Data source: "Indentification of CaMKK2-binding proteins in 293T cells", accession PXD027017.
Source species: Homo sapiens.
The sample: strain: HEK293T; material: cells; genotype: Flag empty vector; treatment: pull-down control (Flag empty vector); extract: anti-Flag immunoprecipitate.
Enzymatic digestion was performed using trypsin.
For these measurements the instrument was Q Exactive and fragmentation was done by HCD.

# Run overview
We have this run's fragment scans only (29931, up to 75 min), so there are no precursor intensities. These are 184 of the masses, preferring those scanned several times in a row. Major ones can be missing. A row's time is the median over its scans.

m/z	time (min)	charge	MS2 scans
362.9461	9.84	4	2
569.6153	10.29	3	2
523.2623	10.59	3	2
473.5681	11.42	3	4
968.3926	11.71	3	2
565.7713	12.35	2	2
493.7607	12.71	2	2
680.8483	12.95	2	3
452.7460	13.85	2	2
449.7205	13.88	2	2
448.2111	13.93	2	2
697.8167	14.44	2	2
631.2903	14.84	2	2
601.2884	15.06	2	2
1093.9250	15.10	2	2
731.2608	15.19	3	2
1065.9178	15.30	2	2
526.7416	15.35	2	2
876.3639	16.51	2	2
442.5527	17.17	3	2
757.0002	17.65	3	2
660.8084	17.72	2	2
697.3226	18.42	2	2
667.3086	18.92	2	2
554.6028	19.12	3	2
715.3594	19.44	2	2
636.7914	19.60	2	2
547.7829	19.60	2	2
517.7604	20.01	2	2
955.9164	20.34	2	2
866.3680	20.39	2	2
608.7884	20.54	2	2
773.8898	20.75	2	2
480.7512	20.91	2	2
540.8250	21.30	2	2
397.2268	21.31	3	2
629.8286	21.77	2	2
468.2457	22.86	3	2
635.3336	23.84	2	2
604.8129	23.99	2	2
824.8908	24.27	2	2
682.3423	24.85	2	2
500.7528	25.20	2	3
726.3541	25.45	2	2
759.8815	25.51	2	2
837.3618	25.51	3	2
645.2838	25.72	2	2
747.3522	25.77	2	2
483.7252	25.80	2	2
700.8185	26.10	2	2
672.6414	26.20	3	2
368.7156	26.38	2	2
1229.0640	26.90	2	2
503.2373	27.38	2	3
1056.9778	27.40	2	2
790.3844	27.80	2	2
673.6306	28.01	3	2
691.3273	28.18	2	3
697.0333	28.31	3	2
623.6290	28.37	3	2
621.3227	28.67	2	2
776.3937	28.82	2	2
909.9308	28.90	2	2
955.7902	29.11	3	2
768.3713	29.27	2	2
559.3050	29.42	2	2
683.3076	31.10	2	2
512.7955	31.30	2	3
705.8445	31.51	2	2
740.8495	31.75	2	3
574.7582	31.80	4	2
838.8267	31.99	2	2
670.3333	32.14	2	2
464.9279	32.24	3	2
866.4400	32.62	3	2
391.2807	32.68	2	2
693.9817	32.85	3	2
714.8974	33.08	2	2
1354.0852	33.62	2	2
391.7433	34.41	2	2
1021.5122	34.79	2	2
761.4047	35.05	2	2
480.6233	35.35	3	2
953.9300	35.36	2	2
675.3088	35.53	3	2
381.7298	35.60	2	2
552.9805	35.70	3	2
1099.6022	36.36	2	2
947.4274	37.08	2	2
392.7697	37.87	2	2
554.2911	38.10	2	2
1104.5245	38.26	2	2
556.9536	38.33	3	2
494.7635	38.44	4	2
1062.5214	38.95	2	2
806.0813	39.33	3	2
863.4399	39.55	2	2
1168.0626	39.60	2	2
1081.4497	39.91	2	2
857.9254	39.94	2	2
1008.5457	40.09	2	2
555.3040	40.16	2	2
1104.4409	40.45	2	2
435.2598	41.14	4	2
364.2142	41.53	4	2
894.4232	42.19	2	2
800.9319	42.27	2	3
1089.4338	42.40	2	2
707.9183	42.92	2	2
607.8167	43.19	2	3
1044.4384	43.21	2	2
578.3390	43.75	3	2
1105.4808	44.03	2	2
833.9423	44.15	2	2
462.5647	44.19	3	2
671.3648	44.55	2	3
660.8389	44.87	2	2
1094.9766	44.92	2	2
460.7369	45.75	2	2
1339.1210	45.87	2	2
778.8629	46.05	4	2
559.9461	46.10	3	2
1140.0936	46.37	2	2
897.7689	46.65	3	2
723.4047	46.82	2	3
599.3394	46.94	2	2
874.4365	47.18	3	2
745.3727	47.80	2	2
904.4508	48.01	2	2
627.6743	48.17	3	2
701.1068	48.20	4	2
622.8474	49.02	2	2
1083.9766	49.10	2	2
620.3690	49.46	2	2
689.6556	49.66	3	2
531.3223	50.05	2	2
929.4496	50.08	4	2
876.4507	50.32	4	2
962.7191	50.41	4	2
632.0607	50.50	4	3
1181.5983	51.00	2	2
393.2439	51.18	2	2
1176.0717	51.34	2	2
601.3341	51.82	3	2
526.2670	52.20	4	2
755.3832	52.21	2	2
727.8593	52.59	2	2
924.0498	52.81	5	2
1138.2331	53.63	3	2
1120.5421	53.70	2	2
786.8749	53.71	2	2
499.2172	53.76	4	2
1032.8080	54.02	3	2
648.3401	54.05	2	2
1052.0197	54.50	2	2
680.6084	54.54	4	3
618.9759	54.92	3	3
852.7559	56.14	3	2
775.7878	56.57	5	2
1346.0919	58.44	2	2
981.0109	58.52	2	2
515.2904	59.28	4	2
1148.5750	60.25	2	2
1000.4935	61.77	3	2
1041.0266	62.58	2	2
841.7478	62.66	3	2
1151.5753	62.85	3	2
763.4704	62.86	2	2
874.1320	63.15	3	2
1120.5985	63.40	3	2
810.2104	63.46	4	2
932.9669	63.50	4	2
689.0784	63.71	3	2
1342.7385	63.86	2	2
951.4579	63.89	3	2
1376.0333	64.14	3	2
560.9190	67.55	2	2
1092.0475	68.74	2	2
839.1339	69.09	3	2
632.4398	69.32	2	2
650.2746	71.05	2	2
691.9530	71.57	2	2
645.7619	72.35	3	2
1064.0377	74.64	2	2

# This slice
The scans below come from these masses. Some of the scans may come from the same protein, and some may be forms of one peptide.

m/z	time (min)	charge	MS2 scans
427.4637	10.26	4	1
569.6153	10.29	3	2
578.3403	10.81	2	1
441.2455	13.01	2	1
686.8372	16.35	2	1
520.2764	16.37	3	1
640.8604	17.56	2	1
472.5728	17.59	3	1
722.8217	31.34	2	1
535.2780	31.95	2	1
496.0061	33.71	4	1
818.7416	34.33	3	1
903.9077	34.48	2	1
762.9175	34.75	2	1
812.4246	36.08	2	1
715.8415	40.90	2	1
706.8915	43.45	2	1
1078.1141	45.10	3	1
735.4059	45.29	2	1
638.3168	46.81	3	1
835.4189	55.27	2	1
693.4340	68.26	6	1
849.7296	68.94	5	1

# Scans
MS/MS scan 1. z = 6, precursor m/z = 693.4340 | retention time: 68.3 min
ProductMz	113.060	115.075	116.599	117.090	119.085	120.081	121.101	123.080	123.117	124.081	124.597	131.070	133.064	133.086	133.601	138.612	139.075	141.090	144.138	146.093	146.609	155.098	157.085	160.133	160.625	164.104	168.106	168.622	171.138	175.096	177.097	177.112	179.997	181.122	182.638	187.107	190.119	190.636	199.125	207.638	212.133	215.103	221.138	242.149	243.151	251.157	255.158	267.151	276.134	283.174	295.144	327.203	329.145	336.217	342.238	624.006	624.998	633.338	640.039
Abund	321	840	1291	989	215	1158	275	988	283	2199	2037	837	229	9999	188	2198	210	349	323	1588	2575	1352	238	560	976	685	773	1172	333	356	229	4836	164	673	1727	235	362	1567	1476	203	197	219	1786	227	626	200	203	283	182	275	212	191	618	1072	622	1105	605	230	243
Peptide call: not identified

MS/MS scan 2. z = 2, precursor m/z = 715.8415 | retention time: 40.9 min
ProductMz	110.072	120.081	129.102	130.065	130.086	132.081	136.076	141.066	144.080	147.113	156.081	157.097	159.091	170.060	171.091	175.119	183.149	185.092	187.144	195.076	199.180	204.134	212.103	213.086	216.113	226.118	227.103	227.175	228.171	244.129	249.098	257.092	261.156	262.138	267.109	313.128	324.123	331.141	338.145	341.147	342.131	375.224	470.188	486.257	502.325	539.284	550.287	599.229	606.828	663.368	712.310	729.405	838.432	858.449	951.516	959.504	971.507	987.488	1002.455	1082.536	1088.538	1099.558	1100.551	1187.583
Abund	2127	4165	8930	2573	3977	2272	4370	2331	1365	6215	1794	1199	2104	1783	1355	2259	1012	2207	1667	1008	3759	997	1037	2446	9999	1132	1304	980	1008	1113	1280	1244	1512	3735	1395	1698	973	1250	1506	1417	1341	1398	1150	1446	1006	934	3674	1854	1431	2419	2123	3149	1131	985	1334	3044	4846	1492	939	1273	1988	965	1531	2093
Peptide call: DPETEEPLWASR picked at isotope +1 (75%)
From: Inner nuclear membrane protein Man1 (LEMD3, Q9Y2U8), if the peptide is right
Assigned peaks: 159.091: immonium W | 175.119: y1 | 185.092: a2 | 195.076: b2-18 | 213.086: b2 | 324.123: b3-18 | 342.131: b3 | 729.405: y6 | 858.449: y7 | 987.488: y8 | 1088.538: y9

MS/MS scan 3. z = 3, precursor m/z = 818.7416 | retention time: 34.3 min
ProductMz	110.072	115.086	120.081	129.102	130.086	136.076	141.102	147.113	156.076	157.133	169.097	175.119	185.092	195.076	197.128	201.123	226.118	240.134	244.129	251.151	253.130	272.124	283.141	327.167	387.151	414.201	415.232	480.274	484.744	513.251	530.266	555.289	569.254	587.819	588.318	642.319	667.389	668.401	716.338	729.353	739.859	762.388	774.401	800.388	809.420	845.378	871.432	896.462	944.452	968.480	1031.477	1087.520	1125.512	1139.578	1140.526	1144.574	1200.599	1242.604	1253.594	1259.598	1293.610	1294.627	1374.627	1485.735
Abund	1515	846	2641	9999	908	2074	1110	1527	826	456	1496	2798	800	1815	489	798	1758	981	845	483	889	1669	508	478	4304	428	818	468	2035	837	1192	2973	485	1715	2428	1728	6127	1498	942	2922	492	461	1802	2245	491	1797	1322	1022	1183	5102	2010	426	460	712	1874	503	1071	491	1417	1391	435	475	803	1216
Peptide call: KLC[Carbamidomethyl]QPQSTGSLLGDPAASSPPGER picked at isotope +1 (90%)
From: RNA polymerase II elongation factor ELL (ELL, P55199)
Assigned peaks: 175.119: y1 | 240.134: internal-PAA | 272.124: internal-SSP | 327.167: internal-PAAS | 414.201: internal-PQST | 484.744: y10^2+ | 513.251: b4-17 | 555.289: y5 | 642.319: y6 | 729.353: y7 | 800.388: y8 | 871.432: y9 | 968.480: y10 | 1087.520: b10 | 1140.526: y12 | 1200.599: b11 | 1485.735: b14

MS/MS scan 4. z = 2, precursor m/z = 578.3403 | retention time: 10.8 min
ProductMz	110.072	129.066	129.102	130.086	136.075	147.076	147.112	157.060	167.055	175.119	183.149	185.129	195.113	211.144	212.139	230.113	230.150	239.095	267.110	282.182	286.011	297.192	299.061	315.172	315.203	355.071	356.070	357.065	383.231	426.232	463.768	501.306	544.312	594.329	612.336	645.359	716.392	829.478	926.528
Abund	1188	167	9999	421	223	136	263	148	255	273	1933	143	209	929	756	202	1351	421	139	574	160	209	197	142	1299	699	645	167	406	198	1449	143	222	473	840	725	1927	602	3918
Peptide call: TKPLATTQPAK (99%)
From: Microtubule-associated protein 4 (MAP4, P27816)
Assigned peaks: 129.102: y1-18 | 130.086: y1-17 | 147.112: y1 | 212.139: b2-18 | 230.150: b2 | 282.182: internal-PLA | 297.192: y3-18 | 315.203: y3 | 383.231: internal-PLAT | 426.232: y4-17 | 463.768: y9^2+ | 544.312: y5 | 612.336: internal-PLATTQ | 645.359: y6 | 716.392: y7 | 829.478: y8 | 926.528: y9

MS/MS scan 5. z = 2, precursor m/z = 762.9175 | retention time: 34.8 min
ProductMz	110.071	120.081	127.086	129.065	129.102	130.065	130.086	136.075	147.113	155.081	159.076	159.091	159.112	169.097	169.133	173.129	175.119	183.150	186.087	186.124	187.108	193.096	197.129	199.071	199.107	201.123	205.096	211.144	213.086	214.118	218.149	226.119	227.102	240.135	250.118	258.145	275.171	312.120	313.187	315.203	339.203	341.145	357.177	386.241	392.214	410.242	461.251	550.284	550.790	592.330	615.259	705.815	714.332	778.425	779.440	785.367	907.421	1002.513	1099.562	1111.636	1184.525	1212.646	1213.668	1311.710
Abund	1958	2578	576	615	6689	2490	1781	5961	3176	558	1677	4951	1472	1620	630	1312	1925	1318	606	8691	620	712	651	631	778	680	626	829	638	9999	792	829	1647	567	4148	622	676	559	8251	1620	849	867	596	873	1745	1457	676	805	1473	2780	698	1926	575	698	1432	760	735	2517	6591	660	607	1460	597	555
Peptide call: NVVLPTE[Carbamidomethyl]TEVAPAK (40%) or NVVLPTETE[Carbamidomethyl]VAPAK (35%)
Same sequence; the site is what is uncertain.
From: Microtubule-associated protein 4 (MAP4, P27816), if the peptide is right
Assigned peaks (first sequence): 129.102: y1-18 | 130.086: y1-17 | 147.113: y1 | 169.097: internal-AP | 183.150: internal-LP-28 | 186.124: a2 | 199.107: internal-PT | 201.123: y2-17 | 211.144: internal-LP | 214.118: b2 | 218.149: y2 | 240.135: internal-APA | 313.187: b3 | 315.203: y3 | 339.203: internal-VAPA | 386.241: y4 | 550.284: y10^2+ | 615.259: internal-PTE[Carbamidomethyl]TE | 714.332: internal-PTE[Carbamidomethyl]TEV | 1002.513: y9 | 1099.562: y10 | 1212.646: y11 | 1311.710: y12

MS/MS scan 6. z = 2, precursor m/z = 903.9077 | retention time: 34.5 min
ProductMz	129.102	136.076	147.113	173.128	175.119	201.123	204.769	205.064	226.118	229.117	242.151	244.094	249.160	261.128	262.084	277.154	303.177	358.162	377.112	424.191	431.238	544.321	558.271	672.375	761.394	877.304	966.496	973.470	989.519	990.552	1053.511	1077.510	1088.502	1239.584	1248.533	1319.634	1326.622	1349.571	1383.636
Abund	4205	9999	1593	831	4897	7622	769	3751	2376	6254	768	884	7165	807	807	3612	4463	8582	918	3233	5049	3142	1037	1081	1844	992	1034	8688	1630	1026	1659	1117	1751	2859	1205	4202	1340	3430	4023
Peptide call: YIM[Oxidation]GSGESFM[Oxidation]QLQQR (99%)
From: Putative GTP-binding protein 6 (GTPBP6, O43824)
Assigned peaks: 136.076: immonium Y | 175.119: y1 | 205.064: internal-M[Oxidation]G | 242.151: internal-QL | 249.160: a2 | 261.128: internal-IM[Oxidation] | 277.154: b2 | 303.177: y2 | 424.191: b3 | 431.238: y3 | 544.321: y4 | 672.375: y5 | 966.496: y7 | 989.519: y8-64 | 1053.511: y8 | 1239.584: y10 | 1319.634: y12-64 | 1326.622: y11 | 1383.636: y12

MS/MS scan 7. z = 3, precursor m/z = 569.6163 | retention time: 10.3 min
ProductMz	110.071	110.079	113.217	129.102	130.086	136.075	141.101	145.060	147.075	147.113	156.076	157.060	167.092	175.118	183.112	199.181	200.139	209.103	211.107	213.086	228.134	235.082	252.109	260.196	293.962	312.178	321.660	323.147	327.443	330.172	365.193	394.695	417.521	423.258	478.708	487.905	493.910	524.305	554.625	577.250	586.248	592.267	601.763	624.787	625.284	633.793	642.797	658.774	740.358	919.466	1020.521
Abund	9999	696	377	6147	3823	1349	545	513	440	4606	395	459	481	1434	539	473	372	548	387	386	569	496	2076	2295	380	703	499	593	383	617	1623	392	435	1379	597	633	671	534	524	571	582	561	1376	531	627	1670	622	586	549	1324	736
Peptide call: INHANHTGSNHTYLK (99%)
From: Inner nuclear membrane protein Man1 (LEMD3, Q9Y2U8)
Assigned peaks: 110.071: immonium H | 129.102: y1-18 | 130.086: y1-17 | 136.075: immonium Y | 145.060: internal-GS | 147.113: y1 | 200.139: a2 | 209.103: internal-HA | 211.107: b2-17 | 228.134: b2 | 252.109: internal-NH | 260.196: y2 | 323.147: internal-NHA | 365.193: b3 | 394.695: b7^2+ | 423.258: y3 | 493.910: y13^3+ | 524.305: y4 | 592.267: b11^2+ | 633.793: b12-18^2+ | 642.797: b12^2+ | 740.358: y13^2+ | 919.466: y8 | 1020.521: y9

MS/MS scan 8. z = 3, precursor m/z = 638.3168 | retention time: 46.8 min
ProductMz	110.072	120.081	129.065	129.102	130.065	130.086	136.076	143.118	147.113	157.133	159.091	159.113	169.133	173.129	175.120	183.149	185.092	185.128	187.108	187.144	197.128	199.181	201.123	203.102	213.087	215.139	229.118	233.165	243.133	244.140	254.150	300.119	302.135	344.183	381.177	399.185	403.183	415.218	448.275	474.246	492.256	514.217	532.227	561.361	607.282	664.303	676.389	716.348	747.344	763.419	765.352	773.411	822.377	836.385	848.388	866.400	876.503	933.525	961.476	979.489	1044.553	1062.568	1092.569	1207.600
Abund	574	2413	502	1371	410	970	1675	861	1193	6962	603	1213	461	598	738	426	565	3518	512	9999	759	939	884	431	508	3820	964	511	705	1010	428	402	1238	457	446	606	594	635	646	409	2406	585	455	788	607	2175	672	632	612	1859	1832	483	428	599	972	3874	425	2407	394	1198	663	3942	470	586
Peptide call: ALETSVDLITTGD[Carbamidomethyl]FMSR (15%) or ALETSVDLITTGDFM[Carbamidomethyl]SR (15%)
Same sequence; the site is what is uncertain.
From: Transcription initiation factor IIB (GTF2B, Q00403), if the peptide is right
Assigned peaks (first sequence): 120.081: immonium F | 157.133: a2 | 175.120: y1 | 185.128: b2 | 244.140: y2-18 | 415.218: b4 | 716.348: b7

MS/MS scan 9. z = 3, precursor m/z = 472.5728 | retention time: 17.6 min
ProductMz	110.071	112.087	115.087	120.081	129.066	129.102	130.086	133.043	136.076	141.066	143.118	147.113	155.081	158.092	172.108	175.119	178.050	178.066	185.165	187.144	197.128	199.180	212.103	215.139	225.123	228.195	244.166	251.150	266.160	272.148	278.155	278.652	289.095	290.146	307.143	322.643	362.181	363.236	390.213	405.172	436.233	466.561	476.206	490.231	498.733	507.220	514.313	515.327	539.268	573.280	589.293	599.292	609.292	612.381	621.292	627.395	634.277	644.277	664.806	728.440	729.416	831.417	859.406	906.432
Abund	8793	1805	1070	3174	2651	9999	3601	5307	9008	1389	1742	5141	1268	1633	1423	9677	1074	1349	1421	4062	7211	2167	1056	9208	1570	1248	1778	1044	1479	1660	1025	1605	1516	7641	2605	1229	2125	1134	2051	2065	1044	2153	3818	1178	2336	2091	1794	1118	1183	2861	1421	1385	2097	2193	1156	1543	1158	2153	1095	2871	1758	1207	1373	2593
Peptide call: RENRPYYFNR picked at isotope +1 (75%)
From: mRNA (2'-O-methyladenosine-N(6)-)-methyltransferase (PCIF1, Q9H4Z3), if the peptide is right
Assigned peaks: 112.087: immonium R-17 | 120.081: immonium F | 136.076: immonium Y | 158.092: y1-17 | 175.119: y1 | 278.652: b4^2+ | 436.233: y3 | 466.561: p-17^3+ | 539.268: b4-17 | 599.292: y4 | 621.292: y9-17^2+ | 859.406: y6

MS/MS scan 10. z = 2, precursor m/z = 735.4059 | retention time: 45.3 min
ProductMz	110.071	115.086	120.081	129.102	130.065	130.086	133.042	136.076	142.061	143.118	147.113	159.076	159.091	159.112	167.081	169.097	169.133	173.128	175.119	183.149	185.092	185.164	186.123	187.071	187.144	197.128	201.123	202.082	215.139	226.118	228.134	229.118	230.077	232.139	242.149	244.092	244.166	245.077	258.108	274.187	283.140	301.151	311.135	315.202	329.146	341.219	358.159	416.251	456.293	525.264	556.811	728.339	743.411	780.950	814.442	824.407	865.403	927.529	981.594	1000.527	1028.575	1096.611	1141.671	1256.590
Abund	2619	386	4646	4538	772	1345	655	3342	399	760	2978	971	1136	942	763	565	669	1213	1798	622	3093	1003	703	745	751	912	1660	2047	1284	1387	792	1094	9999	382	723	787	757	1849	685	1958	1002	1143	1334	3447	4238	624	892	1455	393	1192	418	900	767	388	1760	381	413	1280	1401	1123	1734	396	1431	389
Peptide call: [Carbamidomethyl]-DGVLTLANNVTPAK (40%) or D[Carbamidomethyl]GVLTLANNVTPAK (30%)
Same sequence; the site is what is uncertain.
From: Microtubule-associated protein 4 (MAP4, P27816), if the peptide is right
Assigned peaks (first sequence): 129.102: y1-18 | 130.086: y1-17 | 147.113: y1 | 169.097: internal-PA | 187.144: internal-LT-28 | 197.128: internal-LT-18 | 201.123: y2-17 | 202.082: a2 | 215.139: internal-LT | 230.077: b2 | 301.151: a3 | 311.135: b3-18 | 315.202: y3 | 329.146: b3 | 416.251: y4 | 525.264: b5-18 | 743.411: y7 | 814.442: y8 | 824.407: b8-17 | 927.529: y9 | 1028.575: y10 | 1141.671: y11

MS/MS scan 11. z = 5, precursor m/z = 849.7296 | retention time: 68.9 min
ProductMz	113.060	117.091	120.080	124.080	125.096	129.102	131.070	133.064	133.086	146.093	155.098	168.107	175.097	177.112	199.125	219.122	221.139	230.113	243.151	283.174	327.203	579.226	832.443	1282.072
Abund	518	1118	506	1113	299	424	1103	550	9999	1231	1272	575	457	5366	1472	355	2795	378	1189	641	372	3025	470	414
Peptide call: unknown

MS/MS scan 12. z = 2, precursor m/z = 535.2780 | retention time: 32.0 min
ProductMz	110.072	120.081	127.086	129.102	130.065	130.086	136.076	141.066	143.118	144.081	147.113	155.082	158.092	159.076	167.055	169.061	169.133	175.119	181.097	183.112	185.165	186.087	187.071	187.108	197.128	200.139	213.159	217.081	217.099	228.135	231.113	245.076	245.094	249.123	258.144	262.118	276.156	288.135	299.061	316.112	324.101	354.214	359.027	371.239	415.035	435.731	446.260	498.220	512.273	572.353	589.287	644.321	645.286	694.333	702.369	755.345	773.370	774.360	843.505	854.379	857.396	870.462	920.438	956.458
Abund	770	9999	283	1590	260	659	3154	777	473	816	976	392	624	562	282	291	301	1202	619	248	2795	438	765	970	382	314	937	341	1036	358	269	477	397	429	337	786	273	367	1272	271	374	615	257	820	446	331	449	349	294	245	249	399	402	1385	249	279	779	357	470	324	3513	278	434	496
Peptide call: LVYC[Carbamidomethyl]YPVR (99%)
From: mRNA (2'-O-methyladenosine-N(6)-)-methyltransferase (PCIF1, Q9H4Z3)
Assigned peaks: 136.076: immonium Y | 158.092: y1-17 | 175.119: y1 | 185.165: a2 | 213.159: b2 | 354.214: y3-17 | 371.239: y3 | 694.333: y5 | 857.396: y6 | 956.458: y7

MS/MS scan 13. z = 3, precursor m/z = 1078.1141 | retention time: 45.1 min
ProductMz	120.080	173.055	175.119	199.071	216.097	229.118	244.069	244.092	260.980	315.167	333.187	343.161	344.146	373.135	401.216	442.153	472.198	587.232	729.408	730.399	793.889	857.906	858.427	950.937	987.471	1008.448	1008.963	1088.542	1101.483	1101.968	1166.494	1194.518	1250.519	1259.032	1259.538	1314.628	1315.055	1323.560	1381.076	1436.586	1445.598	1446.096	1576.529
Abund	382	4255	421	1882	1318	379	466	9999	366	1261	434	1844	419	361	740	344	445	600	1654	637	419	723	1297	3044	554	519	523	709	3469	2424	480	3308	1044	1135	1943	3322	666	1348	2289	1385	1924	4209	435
Peptide call: DGAVEDEEGEGEDGEERDPETEEPLWASR (99%)
From: Inner nuclear membrane protein Man1 (LEMD3, Q9Y2U8)
Assigned peaks: 173.055: b2 | 175.119: y1 | 216.097: a3 | 229.118: internal-VE | 244.092: b3 | 315.167: a4 | 333.187: y3 | 343.161: b4 | 344.146: internal-VED | 373.135: internal-EGEG | 472.198: b5 | 587.232: b6 | 729.408: y6 | 857.906: y14^2+ | 950.937: y16^2+ | 1008.448: y17^2+ | 1088.542: y9 | 1101.483: y19^2+ | 1194.518: y21^2+ | 1250.519: y22-17^2+ | 1259.032: y22^2+ | 1259.538: y22^2+ iso1 | 1314.628: y11 | 1315.055: y23-17^2+ | 1323.560: y23^2+ | 1381.076: y24^2+ | 1436.586: y25-18^2+ | 1445.598: y25^2+ | 1446.096: y25^2+ iso1

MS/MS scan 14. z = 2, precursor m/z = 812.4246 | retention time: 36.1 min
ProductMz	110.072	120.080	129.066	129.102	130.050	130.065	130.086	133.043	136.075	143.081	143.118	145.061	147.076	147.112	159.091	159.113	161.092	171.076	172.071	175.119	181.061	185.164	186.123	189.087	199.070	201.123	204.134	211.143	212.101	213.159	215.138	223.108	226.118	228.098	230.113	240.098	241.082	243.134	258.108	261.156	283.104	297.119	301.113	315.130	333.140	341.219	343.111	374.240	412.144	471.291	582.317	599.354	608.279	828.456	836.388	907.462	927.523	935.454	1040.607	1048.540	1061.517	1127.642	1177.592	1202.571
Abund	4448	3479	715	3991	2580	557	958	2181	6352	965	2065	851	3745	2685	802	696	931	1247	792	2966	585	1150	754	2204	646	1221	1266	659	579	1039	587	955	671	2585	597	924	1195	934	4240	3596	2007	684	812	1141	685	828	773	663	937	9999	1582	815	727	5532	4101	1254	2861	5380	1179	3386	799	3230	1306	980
Peptide call: none found

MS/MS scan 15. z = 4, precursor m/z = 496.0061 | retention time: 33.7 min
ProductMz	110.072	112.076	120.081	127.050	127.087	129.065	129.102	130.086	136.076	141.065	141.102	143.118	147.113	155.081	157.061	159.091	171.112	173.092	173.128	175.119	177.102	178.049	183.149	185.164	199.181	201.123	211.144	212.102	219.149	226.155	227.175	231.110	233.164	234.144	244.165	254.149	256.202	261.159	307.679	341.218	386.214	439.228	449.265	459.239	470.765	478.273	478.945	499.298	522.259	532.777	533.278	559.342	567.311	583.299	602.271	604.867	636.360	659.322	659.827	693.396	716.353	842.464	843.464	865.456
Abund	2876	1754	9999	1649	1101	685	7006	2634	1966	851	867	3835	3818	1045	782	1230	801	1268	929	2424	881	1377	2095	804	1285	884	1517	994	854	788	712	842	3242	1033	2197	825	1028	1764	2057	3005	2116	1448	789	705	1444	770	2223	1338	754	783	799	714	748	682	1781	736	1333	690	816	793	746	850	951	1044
Peptide call: LFVGPGGSTTFGSHHLPNR (99%)
From: EEIG family member 2 (EEIG2, Q5T8I3)
Assigned peaks: 110.072: immonium H | 120.081: immonium F | 175.119: y1 | 212.102: internal-GPG | 233.164: a2 | 254.149: internal-VGP | 261.159: b2 | 386.214: y3 | 459.239: y8^2+ | 499.298: y4 | 522.259: y15^3+ | 532.777: y9^2+ | 533.278: y9^2+ iso1 | 583.299: y10^2+ | 636.360: y5

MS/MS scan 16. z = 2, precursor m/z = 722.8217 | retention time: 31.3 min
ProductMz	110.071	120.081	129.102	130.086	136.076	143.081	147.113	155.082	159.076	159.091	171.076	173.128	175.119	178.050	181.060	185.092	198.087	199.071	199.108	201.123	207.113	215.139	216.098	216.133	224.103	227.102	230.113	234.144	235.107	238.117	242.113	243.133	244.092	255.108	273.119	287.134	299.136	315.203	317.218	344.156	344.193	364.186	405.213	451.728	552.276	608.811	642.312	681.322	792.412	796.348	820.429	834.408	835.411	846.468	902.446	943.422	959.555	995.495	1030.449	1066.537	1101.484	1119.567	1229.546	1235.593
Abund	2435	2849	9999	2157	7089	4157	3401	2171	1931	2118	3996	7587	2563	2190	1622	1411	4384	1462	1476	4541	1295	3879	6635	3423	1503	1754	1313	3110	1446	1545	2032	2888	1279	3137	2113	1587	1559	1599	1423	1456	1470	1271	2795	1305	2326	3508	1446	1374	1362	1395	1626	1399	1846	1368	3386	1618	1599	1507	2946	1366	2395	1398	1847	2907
Peptide call: [Carbamidomethyl]-GTGAASFDEFGNSK (70%)
From: Transcription initiation factor IIB (GTF2B, Q00403), if the peptide is right
Assigned peaks: 120.081: immonium F | 129.102: y1-18 | 130.086: y1-17 | 147.113: y1 | 198.087: b2-18 | 216.098: b2 | 216.133: y2-18 | 230.113: internal-TGA | 234.144: y2 | 255.108: b3-18 | 273.119: b3 | 287.134: internal-GAAS | 344.156: b4 | 405.213: y4 | 552.276: y5 | 681.322: y6 | 796.348: y7 | 943.422: y8 | 1030.449: y9 | 1101.484: y10 | 1229.546: y12

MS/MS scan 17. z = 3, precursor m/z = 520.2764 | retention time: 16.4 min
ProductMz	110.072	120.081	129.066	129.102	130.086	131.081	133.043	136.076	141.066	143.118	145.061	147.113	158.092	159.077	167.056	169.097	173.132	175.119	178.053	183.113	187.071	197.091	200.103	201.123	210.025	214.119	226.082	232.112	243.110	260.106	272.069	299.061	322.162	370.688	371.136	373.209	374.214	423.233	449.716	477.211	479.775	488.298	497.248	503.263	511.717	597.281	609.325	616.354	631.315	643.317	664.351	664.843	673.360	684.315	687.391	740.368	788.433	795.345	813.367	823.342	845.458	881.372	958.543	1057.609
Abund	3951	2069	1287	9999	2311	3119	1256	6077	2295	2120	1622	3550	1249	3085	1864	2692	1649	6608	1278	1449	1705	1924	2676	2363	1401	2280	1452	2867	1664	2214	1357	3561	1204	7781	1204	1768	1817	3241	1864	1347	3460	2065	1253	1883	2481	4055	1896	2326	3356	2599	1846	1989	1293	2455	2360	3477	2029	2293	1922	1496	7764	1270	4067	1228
Peptide call: VNQC[Carbamidomethyl]VIGTAQANRK (99%)
From: Kinesin-like protein KIFC1 (KIFC1, Q9BW19)
Assigned peaks: 129.102: y1-18 | 130.086: y1-17 | 133.043: immonium C(cam) | 147.113: y1 | 197.091: b2-17 | 214.119: b2 | 423.233: y8^2+ | 479.775: y9^2+ | 488.298: y4 | 609.325: y11^2+ | 616.354: y5 | 664.351: y12-18^2+ | 664.843: y12-17^2+ | 673.360: y12^2+ | 687.391: y6 | 788.433: y7 | 845.458: y8 | 958.543: y9 | 1057.609: y10

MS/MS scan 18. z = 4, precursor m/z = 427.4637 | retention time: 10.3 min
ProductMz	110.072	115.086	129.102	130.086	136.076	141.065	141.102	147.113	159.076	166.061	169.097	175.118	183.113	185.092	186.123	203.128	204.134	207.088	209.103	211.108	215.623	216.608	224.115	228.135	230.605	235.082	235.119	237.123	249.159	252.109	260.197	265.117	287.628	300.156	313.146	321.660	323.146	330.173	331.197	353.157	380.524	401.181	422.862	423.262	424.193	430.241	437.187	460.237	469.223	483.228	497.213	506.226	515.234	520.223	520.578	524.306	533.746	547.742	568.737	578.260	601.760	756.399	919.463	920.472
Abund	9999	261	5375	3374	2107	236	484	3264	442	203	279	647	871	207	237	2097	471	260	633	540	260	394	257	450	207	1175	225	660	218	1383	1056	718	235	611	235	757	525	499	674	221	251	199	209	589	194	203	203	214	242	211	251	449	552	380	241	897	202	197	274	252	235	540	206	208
Same neutral mass as scan 7, at another charge and at about the same time. Shared peaks include that scan's b2, y1, y2, y3, y4 and y8.
Peptide call: INHANHTGSNHTYLK (90%)
From: Inner nuclear membrane protein Man1 (LEMD3, Q9Y2U8)
Assigned peaks: 110.072: immonium H | 129.102: y1-18 | 130.086: y1-17 | 136.076: immonium Y | 141.065: internal-TG-18 | 147.113: y1 | 159.076: internal-TG | 209.103: internal-HA | 211.108: b2-17 | 224.115: internal-NH-28 | 228.135: b2 | 237.123: internal-TY-28 | 252.109: internal-NH | 260.197: y2 | 265.117: internal-TY | 323.146: internal-NHA | 353.157: internal-NHT | 423.262: y3 | 424.193: internal-ANHT | 437.187: internal-NHAN | 460.237: y8^2+ | 515.234: b10-17^2+ | 524.306: y4 | 919.463: y8 | 920.472: y8 iso1

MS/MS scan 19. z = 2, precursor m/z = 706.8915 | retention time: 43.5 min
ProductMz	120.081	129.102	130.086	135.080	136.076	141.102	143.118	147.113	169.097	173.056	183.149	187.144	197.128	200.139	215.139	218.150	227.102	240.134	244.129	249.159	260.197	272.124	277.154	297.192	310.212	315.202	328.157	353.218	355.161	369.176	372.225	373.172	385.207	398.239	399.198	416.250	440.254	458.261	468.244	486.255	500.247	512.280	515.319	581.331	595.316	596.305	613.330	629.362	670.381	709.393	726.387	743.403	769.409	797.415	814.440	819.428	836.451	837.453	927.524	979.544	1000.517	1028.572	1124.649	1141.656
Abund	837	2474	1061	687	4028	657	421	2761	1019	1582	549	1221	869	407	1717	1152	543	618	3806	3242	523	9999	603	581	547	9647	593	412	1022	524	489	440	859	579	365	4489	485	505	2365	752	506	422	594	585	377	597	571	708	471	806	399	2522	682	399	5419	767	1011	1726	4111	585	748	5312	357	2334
Peptide call: DGVLTLANNVTPAK (99%)
From: Microtubule-associated protein 4 (MAP4, P27816)
Assigned peaks: 129.102: y1-18 | 130.086: y1-17 | 141.102: internal-PA-28 | 147.113: y1 | 169.097: internal-PA | 173.056: b2 | 187.144: internal-LT-28 | 197.128: internal-LT-18 | 200.139: y2-18 | 215.139: internal-LT | 218.150: y2 | 244.129: a3 | 272.124: b3 | 297.192: y3-18 | 315.202: y3 | 385.207: b4 | 398.239: y4-18 | 399.198: internal-ANNV | 416.250: y4 | 458.261: a5 | 468.244: b5-18 | 486.255: b5 | 515.319: y5 | 581.331: b6-18 | 629.362: y6 | 670.381: b7 | 743.403: y7 | 797.415: y8-17 | 814.440: y8 | 927.524: y9 | 1028.572: y10 | 1141.656: y11

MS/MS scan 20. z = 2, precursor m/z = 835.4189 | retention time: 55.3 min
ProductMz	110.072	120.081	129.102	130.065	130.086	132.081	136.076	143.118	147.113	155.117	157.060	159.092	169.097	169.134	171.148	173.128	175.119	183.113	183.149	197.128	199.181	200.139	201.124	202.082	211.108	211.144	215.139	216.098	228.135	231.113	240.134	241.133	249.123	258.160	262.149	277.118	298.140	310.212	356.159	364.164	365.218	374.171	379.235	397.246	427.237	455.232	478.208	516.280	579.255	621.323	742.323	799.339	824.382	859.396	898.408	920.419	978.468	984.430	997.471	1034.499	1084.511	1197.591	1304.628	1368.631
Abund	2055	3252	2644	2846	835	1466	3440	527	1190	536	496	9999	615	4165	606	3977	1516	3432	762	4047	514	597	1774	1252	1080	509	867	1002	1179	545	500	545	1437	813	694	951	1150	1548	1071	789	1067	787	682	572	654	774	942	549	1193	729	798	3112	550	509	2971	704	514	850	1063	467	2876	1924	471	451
Peptide call: EFPVISVVGYTNC[Carbamidomethyl]GK (99%)
From: Putative GTP-binding protein 6 (GTPBP6, O43824)
Assigned peaks: 120.081: immonium F | 129.102: y1-18 | 130.086: y1-17 | 136.076: immonium Y | 147.113: y1 | 249.123: a2 | 277.118: b2 | 310.212: internal-PVI | 356.159: b3-18 | 364.164: y3 | 374.171: b3 | 397.246: internal-PVIS | 455.232: b4-18 | 478.208: y4 | 579.255: y5 | 742.323: y6 | 799.339: y7 | 898.408: y8 | 997.471: y9 | 1084.511: y10 | 1197.591: y11

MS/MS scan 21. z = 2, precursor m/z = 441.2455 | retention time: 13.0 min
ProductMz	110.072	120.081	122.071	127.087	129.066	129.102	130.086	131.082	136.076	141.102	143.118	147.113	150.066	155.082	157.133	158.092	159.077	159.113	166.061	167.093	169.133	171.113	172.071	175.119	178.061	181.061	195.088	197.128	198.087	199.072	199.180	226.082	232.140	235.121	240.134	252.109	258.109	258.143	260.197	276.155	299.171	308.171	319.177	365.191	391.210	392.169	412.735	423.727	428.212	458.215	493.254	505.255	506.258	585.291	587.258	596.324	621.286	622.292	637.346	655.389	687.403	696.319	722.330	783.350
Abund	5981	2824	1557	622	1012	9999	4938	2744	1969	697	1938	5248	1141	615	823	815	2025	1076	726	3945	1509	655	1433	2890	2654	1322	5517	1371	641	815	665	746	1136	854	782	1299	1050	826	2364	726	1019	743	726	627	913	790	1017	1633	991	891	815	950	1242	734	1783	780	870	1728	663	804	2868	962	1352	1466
Peptide call: GHGLQELK (99%)
From: Putative GTP-binding protein 6 (GTPBP6, O43824)
Assigned peaks: 110.072: immonium H | 129.102: y1-18 | 130.086: y1-17 | 147.113: y1 | 167.093: a2 | 195.088: b2 | 252.109: b3 | 260.197: y2 | 299.171: internal-GLQ | 308.171: internal-HGL | 365.191: b4 | 412.735: y7^2+ | 428.212: internal-GLQE | 493.254: b5 | 622.292: b6 | 687.403: y6

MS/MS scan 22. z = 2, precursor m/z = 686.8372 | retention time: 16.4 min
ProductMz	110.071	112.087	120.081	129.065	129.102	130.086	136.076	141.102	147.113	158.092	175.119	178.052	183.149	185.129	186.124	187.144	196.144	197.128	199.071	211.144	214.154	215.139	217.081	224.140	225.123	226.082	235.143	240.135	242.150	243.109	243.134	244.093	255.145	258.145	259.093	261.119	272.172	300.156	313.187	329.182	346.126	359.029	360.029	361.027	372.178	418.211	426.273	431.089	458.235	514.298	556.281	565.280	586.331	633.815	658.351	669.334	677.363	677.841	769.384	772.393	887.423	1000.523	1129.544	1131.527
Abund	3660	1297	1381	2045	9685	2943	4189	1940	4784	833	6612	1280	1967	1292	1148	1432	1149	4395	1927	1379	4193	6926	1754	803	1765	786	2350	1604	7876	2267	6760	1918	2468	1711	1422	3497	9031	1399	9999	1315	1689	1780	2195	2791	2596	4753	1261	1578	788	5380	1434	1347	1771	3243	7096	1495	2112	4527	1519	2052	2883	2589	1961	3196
Peptide call: QLSEEQPSGNGVK (90%)
From: mRNA (2'-O-methyladenosine-N(6)-)-methyltransferase (PCIF1, Q9H4Z3)
Assigned peaks: 129.102: y1-18 | 130.086: y1-17 | 147.113: y1 | 214.154: a2 | 224.140: b2-18 | 225.123: b2-17 | 242.150: b2 | 329.182: b3 | 346.126: internal-SEE | 458.235: y9^2+ | 658.351: y7 | 769.384: y8-17 | 1131.527: y11

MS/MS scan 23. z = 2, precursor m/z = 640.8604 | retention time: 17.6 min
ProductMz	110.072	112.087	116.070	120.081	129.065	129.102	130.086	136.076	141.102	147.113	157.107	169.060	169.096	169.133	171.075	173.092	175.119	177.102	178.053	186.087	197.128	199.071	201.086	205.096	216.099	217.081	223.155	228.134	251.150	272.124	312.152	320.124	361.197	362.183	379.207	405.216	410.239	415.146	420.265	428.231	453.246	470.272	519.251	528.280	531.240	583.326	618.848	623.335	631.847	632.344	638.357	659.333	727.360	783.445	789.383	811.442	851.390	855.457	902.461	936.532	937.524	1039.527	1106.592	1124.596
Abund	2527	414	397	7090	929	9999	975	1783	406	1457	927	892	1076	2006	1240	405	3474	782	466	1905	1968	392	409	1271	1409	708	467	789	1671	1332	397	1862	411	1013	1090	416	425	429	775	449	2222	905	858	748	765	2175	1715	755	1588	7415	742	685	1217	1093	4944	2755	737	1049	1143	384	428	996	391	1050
Peptide call: RGTLSGAPAPPTR (90%)
From: Kinesin-like protein KIFC1 (KIFC1, Q9BW19)
Assigned peaks: 112.087: immonium R-17 | 157.107: y1-18 | 175.119: y1 | 216.099: internal-SGA | 453.246: y4-17 | 470.272: y4 | 631.847: p-18^2+ | 632.344: p-17^2+ | 638.357: y6 | 783.445: a9 | 811.442: b9 | 1106.592: b12 | 1124.596: y12

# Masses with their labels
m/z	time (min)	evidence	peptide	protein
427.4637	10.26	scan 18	INHANHTGSNHTYLK	LEMD3
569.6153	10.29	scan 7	INHANHTGSNHTYLK	LEMD3
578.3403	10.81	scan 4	TKPLATTQPAK	MAP4
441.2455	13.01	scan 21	GHGLQELK	GTPBP6
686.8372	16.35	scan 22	QLSEEQPSGNGVK	PCIF1
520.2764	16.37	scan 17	VNQC[Carbamidomethyl]VIGTAQANRK	KIFC1
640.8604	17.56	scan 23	RGTLSGAPAPPTR	KIFC1
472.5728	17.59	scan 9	RENRPYYFNR picked at isotope +1 (uncertain)	PCIF1, if the peptide is right
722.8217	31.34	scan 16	[Carbamidomethyl]-GTGAASFDEFGNSK (uncertain)	GTF2B, if the peptide is right
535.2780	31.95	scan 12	LVYC[Carbamidomethyl]YPVR	PCIF1
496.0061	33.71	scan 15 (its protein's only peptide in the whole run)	LFVGPGGSTTFGSHHLPNR	EEIG2 (rests on one peptide)
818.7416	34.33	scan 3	KLC[Carbamidomethyl]QPQSTGSLLGDPAASSPPGER picked at isotope +1	ELL
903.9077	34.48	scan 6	YIM[Oxidation]GSGESFM[Oxidation]QLQQR	GTPBP6
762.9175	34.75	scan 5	NVVLPTE[Carbamidomethyl]TEVAPAK (only a guess)	MAP4, if the peptide is right
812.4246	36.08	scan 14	unlabelled	-
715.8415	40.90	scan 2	DPETEEPLWASR picked at isotope +1 (uncertain)	LEMD3, if the peptide is right
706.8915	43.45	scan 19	DGVLTLANNVTPAK	MAP4
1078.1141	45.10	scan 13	DGAVEDEEGEGEDGEERDPETEEPLWASR	LEMD3
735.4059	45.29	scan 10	[Carbamidomethyl]-DGVLTLANNVTPAK (only a guess)	MAP4, if the peptide is right
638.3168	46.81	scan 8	ALETSVDLITTGD[Carbamidomethyl]FMSR (only a guess)	GTF2B, if the peptide is right
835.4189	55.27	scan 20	EFPVISVVGYTNC[Carbamidomethyl]GK	GTPBP6
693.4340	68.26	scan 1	unlabelled	-
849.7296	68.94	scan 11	unlabelled	-

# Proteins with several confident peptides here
- Scans 4 and 19: 2 peptides of Microtubule-associated protein 4 (MAP4, P27816). These scans cover residues 561-574 and 701-711 of its 1152 residues. Scans 5 and 10 may belong here too.
- Scans 6, 20 and 21: 3 peptides of Putative GTP-binding protein 6 (GTPBP6, O43824). These scans cover residues 248-262, 293-307 and 441-448 of its 516 residues.
- Scans 7, 13 and 18: 2 peptides of Inner nuclear membrane protein Man1 (LEMD3, Q9Y2U8). These scans cover residues 214-242 and 424-438 of its 911 residues. Scan 2 may belong here too.
- Scans 12 and 22: 2 peptides of mRNA (2'-O-methyladenosine-N(6)-)-methyltransferase (PCIF1, Q9H4Z3). These scans cover residues 114-126 and 401-408 of its 704 residues. Scan 9 may belong here too.
- Scans 17 and 23: 2 peptides of Kinesin-like protein KIFC1 (KIFC1, Q9BW19). These scans cover residues 357-369 and 660-673 of its 673 residues.